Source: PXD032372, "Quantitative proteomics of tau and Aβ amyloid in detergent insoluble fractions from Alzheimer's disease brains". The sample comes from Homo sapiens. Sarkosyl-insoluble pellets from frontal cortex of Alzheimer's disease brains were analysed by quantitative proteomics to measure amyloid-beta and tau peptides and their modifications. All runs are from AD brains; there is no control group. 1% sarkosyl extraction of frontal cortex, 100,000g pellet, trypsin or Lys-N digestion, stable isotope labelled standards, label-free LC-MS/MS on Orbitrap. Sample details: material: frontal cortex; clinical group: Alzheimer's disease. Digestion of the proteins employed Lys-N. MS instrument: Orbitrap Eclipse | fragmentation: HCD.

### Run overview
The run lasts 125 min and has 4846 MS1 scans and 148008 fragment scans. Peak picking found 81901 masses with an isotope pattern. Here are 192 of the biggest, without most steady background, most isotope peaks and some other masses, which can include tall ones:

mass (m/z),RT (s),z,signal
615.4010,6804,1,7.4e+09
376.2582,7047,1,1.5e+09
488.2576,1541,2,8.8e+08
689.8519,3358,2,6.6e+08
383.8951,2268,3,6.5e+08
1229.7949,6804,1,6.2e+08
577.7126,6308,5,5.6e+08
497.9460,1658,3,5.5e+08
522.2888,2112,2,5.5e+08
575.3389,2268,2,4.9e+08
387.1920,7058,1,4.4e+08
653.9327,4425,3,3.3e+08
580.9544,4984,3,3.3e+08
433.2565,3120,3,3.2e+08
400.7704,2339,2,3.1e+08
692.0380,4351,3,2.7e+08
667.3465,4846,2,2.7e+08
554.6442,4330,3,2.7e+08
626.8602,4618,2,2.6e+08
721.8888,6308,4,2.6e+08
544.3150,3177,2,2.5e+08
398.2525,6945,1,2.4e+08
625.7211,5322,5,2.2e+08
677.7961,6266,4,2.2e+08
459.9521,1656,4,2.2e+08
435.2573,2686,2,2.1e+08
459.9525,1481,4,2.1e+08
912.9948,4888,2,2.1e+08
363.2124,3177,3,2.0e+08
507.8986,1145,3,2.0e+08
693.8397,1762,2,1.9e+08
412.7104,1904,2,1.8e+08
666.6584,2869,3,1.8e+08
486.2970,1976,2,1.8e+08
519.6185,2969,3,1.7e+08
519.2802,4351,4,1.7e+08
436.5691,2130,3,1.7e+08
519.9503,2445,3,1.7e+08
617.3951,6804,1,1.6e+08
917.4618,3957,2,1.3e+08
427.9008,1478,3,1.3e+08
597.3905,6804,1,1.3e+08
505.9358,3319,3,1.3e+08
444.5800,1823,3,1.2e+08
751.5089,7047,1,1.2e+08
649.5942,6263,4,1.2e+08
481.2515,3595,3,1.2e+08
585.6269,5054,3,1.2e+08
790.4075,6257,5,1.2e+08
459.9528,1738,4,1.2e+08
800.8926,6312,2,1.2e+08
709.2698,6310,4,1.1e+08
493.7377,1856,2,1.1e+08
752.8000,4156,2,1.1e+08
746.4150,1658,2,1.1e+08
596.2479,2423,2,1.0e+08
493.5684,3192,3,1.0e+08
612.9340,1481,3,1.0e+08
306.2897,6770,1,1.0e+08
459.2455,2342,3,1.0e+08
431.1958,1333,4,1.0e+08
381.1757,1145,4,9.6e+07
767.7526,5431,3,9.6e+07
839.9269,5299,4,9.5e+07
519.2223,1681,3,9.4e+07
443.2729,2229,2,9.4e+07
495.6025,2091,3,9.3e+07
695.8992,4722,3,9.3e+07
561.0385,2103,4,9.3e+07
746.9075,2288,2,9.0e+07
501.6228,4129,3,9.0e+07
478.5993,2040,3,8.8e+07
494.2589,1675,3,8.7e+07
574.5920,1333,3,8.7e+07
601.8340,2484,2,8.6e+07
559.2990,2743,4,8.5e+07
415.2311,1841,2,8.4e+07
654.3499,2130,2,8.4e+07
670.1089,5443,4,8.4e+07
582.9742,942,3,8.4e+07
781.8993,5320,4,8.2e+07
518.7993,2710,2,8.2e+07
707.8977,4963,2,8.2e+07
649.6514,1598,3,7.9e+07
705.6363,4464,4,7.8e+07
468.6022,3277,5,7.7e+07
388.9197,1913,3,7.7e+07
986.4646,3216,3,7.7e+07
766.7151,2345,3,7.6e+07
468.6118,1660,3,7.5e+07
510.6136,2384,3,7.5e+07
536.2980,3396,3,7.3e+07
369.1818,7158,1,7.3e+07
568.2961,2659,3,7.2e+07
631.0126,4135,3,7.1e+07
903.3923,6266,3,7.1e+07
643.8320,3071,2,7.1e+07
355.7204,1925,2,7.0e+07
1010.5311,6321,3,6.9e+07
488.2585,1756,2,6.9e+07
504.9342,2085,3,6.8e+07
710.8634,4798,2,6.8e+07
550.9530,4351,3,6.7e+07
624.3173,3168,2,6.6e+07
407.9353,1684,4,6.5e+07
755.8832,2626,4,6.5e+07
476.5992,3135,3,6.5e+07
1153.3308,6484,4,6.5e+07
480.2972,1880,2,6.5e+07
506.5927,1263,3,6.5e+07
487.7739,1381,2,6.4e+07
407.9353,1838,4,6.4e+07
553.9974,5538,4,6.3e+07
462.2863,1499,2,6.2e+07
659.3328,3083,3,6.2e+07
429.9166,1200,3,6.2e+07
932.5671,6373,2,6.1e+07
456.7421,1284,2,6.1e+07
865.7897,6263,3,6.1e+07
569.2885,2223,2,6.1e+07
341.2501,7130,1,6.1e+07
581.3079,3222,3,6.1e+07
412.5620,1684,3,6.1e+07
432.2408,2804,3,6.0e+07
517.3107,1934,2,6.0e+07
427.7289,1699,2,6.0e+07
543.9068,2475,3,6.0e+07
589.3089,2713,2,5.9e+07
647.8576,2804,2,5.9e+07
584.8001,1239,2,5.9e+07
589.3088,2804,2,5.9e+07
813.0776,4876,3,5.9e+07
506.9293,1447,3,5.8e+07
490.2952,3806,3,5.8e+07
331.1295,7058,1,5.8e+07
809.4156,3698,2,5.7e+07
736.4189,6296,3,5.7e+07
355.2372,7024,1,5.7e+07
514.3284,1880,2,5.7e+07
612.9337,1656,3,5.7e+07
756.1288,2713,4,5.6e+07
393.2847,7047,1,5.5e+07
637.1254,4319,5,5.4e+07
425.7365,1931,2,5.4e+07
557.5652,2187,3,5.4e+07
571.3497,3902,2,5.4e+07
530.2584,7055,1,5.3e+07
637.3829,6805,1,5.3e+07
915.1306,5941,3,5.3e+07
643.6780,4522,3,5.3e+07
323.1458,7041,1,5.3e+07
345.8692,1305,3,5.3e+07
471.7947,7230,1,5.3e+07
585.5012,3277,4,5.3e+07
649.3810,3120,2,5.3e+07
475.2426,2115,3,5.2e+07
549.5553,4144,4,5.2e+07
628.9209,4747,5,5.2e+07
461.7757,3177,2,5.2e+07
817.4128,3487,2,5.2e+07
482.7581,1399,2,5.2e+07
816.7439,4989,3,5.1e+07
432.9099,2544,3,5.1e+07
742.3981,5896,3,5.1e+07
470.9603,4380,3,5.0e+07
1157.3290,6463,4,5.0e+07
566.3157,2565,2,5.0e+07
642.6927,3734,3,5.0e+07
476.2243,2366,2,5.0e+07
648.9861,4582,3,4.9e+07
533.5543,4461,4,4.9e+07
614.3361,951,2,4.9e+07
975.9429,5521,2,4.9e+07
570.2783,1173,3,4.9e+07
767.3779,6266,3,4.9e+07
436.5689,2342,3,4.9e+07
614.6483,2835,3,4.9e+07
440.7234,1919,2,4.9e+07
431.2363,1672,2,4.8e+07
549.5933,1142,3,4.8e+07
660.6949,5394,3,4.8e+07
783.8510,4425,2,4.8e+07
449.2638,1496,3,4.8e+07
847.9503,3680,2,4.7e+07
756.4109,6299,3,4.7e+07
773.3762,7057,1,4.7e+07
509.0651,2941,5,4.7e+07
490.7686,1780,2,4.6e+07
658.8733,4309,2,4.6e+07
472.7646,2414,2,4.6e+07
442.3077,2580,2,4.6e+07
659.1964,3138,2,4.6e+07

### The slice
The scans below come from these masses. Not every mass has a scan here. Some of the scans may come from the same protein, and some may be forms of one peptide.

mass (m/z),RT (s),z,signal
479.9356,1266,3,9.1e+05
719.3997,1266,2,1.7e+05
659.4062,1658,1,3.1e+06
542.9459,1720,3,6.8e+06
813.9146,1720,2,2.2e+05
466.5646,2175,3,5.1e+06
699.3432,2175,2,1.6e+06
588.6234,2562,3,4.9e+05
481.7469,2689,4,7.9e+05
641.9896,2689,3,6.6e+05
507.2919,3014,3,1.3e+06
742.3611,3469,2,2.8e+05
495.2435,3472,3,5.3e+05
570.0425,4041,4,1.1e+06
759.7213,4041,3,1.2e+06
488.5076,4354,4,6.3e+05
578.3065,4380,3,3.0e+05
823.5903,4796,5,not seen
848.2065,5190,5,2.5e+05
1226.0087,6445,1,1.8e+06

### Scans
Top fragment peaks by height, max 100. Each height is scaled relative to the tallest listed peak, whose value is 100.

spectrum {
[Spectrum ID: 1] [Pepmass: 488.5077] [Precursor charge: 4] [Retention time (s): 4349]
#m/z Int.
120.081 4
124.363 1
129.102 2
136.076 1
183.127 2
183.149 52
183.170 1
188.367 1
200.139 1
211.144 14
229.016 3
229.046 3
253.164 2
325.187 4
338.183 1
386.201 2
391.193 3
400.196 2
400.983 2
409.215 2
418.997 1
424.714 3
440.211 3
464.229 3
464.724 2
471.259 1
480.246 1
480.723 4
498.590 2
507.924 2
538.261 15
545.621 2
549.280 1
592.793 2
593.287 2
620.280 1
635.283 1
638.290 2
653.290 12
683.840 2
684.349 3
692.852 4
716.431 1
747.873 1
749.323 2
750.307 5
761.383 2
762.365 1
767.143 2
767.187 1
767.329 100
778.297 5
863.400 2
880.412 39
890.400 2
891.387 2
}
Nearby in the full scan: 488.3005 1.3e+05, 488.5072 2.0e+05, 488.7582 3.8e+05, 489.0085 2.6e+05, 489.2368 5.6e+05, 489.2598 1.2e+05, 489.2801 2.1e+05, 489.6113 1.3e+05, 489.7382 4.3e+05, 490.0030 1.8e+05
ID: KDRDHFQLGSLSHLLNA
ID confidence: 90%
Fragment annotation:
120.081	immonium F
692.852	b12++
391.193	b6-H2O++
464.229	b7++
507.924	b13+++
761.383	b13++
400.196	b6++
592.793	b10++
545.621	b14+++
549.280	b9++

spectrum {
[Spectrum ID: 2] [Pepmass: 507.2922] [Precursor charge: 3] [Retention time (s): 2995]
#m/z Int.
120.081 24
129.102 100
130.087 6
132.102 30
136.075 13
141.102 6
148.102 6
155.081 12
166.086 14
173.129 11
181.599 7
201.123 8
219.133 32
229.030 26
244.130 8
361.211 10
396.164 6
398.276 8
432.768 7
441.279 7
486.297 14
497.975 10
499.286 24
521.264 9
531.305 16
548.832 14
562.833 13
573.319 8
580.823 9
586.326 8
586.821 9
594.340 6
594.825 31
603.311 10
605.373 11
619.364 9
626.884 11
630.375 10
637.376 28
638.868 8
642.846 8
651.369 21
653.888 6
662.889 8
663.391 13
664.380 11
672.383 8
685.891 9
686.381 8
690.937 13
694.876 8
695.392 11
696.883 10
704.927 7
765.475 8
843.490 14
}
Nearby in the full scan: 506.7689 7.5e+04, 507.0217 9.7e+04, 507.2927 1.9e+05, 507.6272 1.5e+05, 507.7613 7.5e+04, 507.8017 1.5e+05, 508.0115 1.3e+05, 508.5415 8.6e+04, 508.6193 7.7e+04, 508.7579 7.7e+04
ID: KDVSRM[+15.9949]RSVLISL
ID confidence: 80%
Lower-ranked matches: KDVSRLRSVLM[+15.9949]SL (10%)
The fragments do not clearly separate these candidates.
Fragment annotation for the leading candidate:
219.133	y2
594.825	b10++
132.102	y1
651.369	b11++
580.823	y10-NH3++
638.868	y11++
694.876	b12++
201.123	y2-H2O
686.381	b12-NH3++
244.130	b2
642.846	b11-NH3++
586.326	b5

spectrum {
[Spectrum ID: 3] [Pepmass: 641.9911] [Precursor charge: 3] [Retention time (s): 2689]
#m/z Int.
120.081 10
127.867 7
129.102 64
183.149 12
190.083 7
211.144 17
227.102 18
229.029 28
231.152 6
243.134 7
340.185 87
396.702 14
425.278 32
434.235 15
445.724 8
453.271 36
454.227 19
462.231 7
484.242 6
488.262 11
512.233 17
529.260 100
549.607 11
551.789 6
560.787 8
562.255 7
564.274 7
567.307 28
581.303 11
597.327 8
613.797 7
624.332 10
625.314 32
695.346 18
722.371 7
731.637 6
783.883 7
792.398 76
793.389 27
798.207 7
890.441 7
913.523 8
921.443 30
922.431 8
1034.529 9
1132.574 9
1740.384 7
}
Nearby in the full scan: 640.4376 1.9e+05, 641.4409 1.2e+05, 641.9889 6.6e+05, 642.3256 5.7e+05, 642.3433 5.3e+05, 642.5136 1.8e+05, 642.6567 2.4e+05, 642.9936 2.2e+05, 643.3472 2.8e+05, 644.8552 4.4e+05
ID: KFDAKGNEIEPNFSATR
ID confidence: 90%
Fragment annotation:
340.185	int. IEP
792.398	y7
921.443	y8
454.227	int. IEPN
695.346	y6
434.235	y4
396.702	y7++
581.303	y5
120.081	immonium F
1132.574	b10
1034.529	y9
445.724	b8++
564.274	y5-NH3
890.441	b8
462.231	b4

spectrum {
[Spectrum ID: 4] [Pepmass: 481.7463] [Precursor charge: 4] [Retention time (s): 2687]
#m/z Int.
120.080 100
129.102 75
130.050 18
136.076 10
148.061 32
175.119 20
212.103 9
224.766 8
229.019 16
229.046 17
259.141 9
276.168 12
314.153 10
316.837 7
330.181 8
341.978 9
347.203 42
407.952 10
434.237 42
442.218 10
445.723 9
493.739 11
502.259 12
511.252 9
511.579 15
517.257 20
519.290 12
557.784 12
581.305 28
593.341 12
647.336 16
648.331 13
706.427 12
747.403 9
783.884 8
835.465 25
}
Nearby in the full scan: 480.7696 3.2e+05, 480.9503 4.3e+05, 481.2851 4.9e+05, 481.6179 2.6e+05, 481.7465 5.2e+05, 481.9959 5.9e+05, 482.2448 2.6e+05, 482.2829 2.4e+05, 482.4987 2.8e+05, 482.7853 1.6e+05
Same neutral mass as scan 3, at another charge and at about the same time. Recurring here: scan 3's b8++, y4 and y5.
ID: KFDAKGNEIEPNFSATR
ID confidence: 90%
Fragment annotation:
120.080	immonium F
347.203	y3
434.237	y4
581.305	y5
175.119	y1
276.168	b2
557.784	b10-H2O++
502.259	b9++
445.723	b8++
212.103	int. PN
259.141	b2-NH3
330.181	y3-NH3

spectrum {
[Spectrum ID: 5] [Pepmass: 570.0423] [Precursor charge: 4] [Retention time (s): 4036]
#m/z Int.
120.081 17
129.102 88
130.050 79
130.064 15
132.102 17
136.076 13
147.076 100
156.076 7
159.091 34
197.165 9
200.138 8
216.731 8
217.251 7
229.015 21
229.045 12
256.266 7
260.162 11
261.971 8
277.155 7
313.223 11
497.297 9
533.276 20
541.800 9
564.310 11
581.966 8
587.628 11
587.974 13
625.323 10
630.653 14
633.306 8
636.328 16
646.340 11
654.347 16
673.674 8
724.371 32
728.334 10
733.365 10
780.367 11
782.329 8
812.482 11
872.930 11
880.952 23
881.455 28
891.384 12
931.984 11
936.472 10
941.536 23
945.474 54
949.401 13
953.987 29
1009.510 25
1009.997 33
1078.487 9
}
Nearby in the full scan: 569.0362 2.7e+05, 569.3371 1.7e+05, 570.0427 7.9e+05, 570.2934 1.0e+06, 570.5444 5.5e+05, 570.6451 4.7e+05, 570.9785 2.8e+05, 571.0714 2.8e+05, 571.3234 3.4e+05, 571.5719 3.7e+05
ID: KAIKELEEWYARQDEQLQ
ID confidence: 99%
Fragment annotation:
147.076	y1
130.050	y1-NH3
945.474	b15++
159.091	immonium W
881.455	b14++ M+1
1009.510	b16++
941.536	b8
880.952	b14++
630.653	b15+++
136.076	immonium Y
260.162	y2
587.628	b14+++
564.310	b9++
313.223	b3
812.482	b7
936.472	b15-H2O++
200.138	b2

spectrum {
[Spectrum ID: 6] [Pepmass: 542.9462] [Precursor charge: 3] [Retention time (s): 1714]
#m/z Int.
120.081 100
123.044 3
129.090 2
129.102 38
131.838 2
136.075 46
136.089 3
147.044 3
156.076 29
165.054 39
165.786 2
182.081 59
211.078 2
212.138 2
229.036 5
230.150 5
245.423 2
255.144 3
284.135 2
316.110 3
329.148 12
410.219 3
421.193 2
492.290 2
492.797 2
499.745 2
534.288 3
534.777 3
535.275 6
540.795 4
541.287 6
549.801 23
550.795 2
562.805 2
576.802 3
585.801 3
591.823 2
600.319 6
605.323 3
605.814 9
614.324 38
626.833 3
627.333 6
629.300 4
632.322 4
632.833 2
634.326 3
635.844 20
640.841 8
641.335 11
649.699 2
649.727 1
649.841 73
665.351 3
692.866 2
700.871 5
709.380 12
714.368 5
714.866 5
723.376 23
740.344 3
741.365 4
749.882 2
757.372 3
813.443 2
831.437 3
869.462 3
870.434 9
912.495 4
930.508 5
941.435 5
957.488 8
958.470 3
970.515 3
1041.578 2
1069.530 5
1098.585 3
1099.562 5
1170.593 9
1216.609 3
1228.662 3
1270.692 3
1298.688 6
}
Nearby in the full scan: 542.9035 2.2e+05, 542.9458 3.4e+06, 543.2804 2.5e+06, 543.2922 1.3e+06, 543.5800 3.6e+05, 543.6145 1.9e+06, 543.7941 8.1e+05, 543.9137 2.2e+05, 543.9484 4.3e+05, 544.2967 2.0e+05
ID: KTKANNRVADEAFY
ID confidence: 99%
Fragment annotation:
120.081	immonium F
649.841	b12++
182.081	y1
136.075	immonium Y
614.324	b11++
723.376	b13++
549.801	b10++
329.148	y2
641.335	b12-NH3++
605.814	b11-NH3++
640.841	b12-H2O++
1298.688	b12
541.287	b10-NH3++
714.866	b13-NH3++
230.150	b2
714.368	b13-H2O++
540.795	b10-H2O++
605.323	b11-H2O++
1098.585	b10
492.797	b9++ M+1
492.290	b9++
212.138	b2-H2O

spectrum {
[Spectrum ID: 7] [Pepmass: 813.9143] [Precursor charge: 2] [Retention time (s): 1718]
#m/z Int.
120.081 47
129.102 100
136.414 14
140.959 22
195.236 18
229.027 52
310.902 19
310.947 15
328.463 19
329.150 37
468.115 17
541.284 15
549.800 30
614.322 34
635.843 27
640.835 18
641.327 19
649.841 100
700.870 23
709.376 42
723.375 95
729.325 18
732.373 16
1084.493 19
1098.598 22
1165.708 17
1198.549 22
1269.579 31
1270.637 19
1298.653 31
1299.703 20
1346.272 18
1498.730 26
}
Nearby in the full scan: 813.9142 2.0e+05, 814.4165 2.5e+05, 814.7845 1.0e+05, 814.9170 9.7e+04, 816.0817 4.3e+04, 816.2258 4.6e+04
Same neutral mass as scan 6, in a different charge state and at about the same time. The peaks in common include that scan's b10, b10++, b11++, b12++, b13++ and y2.
ID: KTKANNRVADEAFY
ID confidence: 99%
Fragment annotation:
649.841	b12++
723.375	b13++
120.081	immonium F
329.150	y2
614.322	b11++
1269.579	y11
549.800	b10++
1498.730	y13
1198.549	y10
1098.598	b10
1084.493	y9
641.327	b12-NH3++
640.835	b12-H2O++
541.284	b10-NH3++

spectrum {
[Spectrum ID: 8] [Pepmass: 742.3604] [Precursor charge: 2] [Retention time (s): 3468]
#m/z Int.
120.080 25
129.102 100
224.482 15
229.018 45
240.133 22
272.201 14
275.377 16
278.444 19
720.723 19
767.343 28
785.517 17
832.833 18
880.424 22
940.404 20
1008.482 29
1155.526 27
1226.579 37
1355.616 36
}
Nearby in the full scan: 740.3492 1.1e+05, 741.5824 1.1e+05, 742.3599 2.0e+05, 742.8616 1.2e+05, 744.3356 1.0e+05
ID: KEAFQLFDRTGDG
ID confidence: 99%
Fragment annotation:
1226.579	y11
1355.616	y12
1008.482	y9
767.343	y7
1155.526	y10
120.080	immonium F
880.424	y8
240.133	b2-H2O

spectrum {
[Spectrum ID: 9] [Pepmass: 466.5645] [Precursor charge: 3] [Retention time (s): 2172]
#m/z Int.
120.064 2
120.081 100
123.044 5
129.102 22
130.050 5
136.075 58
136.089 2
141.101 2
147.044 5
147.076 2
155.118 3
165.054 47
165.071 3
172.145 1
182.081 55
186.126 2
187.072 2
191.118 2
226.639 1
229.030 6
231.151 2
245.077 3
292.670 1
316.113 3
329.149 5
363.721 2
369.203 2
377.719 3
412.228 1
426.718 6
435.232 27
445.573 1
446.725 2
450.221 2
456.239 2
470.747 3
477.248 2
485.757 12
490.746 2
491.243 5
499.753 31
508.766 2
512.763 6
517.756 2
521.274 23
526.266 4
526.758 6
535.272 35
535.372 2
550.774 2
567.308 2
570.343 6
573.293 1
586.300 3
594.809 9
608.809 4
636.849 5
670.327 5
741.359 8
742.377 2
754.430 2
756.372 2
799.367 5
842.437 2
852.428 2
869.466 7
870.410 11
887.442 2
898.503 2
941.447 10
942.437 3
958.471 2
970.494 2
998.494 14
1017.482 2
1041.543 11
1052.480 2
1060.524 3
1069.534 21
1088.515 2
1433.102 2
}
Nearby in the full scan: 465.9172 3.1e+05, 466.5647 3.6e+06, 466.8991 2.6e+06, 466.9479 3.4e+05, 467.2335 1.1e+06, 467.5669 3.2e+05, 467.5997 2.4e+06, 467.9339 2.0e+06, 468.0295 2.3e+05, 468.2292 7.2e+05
Against scan 7, this peptide measures about 229.14 Da lighter. Shared peaks include that scan's y2. Shifted by that mass, divided by the ion's charge: scan 7's b10++ to 435.232 (b8++ here), b11++ to 499.753 (b9++ here), b12++ to 535.272 (b10++ here), b13++ to 608.809 (b11++ here).
ID: KANNRVADEAFY
ID confidence: 99%
Fragment annotation:
120.081	immonium F
136.075	immonium Y
182.081	y1
535.272	b10++
499.753	b9++
435.232	b8++
1069.534	b10
998.494	b9
1041.543	a10
426.718	b8-NH3++
526.758	b10-NH3++
491.243	b9-NH3++
329.149	y2
526.266	b10-H2O++
608.809	b11++
316.113	int. ADE
377.719	b7++
245.077	int. DE
754.430	b7
490.746	b9-H2O++
852.428	b8-NH3
187.072	int. AD
369.203	b7-NH3++
292.670	b5++
172.145	a2

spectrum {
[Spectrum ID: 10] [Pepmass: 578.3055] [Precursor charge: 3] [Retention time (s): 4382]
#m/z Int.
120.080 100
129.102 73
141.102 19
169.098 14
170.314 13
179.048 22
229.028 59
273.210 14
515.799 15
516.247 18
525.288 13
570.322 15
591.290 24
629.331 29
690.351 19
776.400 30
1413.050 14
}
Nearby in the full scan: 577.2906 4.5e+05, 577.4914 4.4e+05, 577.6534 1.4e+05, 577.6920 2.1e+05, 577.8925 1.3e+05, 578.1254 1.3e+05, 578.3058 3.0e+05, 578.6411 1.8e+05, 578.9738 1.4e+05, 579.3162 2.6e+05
ID: KNASDLFPAVVKNVAC[+57.0215]
ID confidence: 90%
Fragment annotation:
120.080	immonium F
776.400	b7
629.331	b6
591.290	y5
179.048	y1
141.102	int. PA-CO
690.351	y6
516.247	b5
169.098	int. PA

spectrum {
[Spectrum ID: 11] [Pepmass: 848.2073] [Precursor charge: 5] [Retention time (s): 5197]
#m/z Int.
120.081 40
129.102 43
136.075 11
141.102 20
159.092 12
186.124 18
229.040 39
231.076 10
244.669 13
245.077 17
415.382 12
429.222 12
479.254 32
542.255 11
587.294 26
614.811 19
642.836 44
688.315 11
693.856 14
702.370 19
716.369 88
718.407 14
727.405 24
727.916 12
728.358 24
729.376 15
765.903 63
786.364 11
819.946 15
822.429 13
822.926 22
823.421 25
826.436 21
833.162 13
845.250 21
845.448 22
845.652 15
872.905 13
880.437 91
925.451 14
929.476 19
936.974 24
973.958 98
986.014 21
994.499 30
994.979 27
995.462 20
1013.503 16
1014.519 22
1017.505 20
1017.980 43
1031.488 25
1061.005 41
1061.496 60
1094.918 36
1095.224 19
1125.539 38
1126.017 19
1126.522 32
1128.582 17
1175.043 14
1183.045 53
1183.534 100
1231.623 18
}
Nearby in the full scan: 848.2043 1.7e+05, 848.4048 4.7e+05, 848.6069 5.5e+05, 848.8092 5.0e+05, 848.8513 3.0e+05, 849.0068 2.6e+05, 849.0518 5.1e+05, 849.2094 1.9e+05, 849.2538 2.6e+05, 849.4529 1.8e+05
ID: KTKANNRAAEEAFVNDIDESSPGTEWERVARLC[+57.0215]DFNP
ID confidence: 90%
Fragment annotation:
973.958	y16++
880.437	b16++
716.369	b13++
765.903	b14++
642.836	b12++
1061.005	y18++
120.081	immonium F
994.499	b18++
587.294	b16+++
823.421	b15++ M+1
936.974	b17++
822.926	b15++
159.092	immonium W

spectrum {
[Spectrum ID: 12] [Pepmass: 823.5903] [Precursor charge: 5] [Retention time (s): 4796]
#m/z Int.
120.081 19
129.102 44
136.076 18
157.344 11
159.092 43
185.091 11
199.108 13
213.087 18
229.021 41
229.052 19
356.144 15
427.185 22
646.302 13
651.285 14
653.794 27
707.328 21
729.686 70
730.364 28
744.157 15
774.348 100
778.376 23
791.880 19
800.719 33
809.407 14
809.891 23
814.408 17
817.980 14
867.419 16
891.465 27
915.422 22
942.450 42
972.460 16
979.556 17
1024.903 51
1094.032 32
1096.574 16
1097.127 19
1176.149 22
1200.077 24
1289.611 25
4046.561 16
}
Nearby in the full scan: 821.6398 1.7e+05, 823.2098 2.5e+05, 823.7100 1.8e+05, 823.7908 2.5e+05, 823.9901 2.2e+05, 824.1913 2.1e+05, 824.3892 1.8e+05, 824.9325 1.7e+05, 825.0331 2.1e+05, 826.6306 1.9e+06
ID: KATGYQELPDWPEEAPDPSVRNVEVPEWTKC[+57.0215]SNRE
ID confidence: 60%
Fragment annotation:
729.686	y18+++
159.092	immonium W
942.450	y24+++
1094.032	y18++
891.465	b8
653.794	y10++
1289.611	b11
1200.077	y20++
778.376	b7
427.185	int. PEEA
136.076	immonium Y
356.144	int. PEE

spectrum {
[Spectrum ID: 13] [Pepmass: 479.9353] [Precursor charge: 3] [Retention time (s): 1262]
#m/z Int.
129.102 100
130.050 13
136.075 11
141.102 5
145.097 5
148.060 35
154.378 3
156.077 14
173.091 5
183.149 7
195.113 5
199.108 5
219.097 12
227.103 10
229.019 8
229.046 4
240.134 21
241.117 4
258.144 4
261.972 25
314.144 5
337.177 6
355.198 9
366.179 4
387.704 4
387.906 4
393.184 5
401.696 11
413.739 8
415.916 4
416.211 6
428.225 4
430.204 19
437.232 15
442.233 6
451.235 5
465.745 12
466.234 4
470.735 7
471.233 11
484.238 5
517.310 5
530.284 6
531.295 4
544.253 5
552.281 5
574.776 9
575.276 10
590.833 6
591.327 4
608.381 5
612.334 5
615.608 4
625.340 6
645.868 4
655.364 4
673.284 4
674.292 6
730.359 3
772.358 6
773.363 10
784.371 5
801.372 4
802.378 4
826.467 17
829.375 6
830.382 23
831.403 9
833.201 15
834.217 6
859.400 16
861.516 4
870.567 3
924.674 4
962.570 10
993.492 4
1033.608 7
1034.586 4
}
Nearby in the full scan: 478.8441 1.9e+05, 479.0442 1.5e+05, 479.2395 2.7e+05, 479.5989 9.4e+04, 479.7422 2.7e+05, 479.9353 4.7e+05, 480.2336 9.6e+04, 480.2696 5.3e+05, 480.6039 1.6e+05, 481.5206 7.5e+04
ID: KEPEKPAKPLTAE
ID confidence: 99%
Fragment annotation:
148.060	y1
240.134	b2-H2O
826.467	y8
130.050	y1-H2O
219.097	y2
355.198	b3
413.739	y8++
530.284	y5
590.833	y11++
484.238	b4
612.334	b5
466.234	b4-H2O
645.868	b12++
258.144	b2
241.117	b2-NH3

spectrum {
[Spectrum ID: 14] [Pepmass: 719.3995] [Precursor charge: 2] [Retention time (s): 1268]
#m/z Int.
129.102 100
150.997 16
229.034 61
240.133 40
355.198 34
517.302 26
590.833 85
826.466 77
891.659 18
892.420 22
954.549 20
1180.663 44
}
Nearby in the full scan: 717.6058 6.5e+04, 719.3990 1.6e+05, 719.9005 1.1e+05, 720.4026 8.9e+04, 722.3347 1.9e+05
Same neutral mass as scan 13, in a different charge state and at about the same time. Recurring here: that scan's b3, y8 and y11++.
ID: KEPEKPAKPLTAE
ID confidence: 90%
Fragment annotation:
590.833	y11++
826.466	y8
1180.663	y11
240.133	b2-H2O
355.198	b3

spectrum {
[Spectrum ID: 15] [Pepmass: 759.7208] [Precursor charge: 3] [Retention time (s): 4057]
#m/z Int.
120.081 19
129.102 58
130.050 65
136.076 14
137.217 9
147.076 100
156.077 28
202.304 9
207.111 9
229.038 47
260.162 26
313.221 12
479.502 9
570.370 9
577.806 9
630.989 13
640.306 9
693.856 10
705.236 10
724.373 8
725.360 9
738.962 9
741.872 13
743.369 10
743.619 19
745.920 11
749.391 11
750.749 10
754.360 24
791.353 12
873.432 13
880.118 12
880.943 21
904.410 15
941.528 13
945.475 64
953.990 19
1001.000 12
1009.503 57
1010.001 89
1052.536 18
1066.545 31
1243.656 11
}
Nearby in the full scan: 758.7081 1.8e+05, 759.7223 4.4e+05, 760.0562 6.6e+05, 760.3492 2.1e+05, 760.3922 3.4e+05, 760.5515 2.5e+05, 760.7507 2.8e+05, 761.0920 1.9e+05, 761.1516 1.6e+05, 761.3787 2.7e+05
Same neutral mass as scan 5, at another charge and at about the same time. The peaks in common include that scan's b3, b8, b14++, b15++, b16++, y1 and y2.
ID: KAIKELEEWYARQDEQLQ
ID confidence: 90%
Fragment annotation:
147.076	y1
1010.001	b16++ M+1
130.050	y1-NH3
945.475	b15++
1009.503	b16++
260.162	y2
880.943	b14++
136.076	immonium Y
941.528	b8
313.221	b3
1001.000	b16-NH3++
570.370	b5

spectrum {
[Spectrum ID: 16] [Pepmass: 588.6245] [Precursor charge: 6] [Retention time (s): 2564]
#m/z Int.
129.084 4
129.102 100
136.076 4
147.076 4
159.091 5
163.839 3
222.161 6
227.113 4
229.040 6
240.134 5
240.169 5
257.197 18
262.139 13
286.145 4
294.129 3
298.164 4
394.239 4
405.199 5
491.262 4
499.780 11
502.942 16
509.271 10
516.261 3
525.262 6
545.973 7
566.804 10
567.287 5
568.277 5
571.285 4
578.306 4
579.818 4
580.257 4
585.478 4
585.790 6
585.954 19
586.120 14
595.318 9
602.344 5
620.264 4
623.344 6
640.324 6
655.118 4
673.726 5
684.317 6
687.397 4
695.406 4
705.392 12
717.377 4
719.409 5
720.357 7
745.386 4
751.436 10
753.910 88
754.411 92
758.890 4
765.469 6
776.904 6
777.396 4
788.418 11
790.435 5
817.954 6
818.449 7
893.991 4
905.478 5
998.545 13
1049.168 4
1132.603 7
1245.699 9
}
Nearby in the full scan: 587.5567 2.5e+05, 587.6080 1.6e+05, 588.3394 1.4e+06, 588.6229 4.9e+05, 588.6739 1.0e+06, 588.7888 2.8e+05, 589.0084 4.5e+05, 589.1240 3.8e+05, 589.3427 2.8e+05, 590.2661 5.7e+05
ID: no peptide assigned

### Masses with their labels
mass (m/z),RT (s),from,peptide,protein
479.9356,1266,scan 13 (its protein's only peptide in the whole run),KEPEKPAKPLTAE,SMAP1 (rests on one peptide)
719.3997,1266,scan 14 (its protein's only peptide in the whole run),KEPEKPAKPLTAE,SMAP1 (rests on one peptide)
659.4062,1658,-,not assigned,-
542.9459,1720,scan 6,KTKANNRVADEAFY,CLTA
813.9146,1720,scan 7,KTKANNRVADEAFY,CLTA
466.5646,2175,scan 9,KANNRVADEAFY,CLTA
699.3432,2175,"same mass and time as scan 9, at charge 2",KANNRVADEAFY,CLTA
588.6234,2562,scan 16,not assigned,-
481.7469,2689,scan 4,KFDAKGNEIEPNFSATR,ARPIN
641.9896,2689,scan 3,KFDAKGNEIEPNFSATR,ARPIN
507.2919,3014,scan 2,KDVSRM[+15.9949]RSVLISL (uncertain),"CLTA, if the peptide is right"
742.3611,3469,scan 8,KEAFQLFDRTGDG,MYL6
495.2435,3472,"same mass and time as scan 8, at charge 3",KEAFQLFDRTGDG,MYL6
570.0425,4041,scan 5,KAIKELEEWYARQDEQLQ,CLTA
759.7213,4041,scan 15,KAIKELEEWYARQDEQLQ,CLTA
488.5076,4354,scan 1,KDRDHFQLGSLSHLLNA,AP3B2
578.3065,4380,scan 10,KNASDLFPAVVKNVAC[+57.0215],AP3B2
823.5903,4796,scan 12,KATGYQELPDWPEEAPDPSVRNVEVPEWTKC[+57.0215]SNRE (uncertain),"AP3B2, if the peptide is right"
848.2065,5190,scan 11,KTKANNRAAEEAFVNDIDESSPGTEWERVARLC[+57.0215]DFNP,a variant or close relative of CLTA
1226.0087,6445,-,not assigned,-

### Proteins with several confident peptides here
- Scans 1 and 10: 2 peptides of AP-3 complex subunit beta-2 (AP3B2, Q13367). These scans cover residues 69-84 and 617-633 of its 1082 residues. Scan 12 may belong here too.
- Scans 5, 6, 7, 9, 11 and 15: 4 peptides of Clathrin light chain A (CLTA, P09496) or of its close relatives. Scan 2 may belong here too.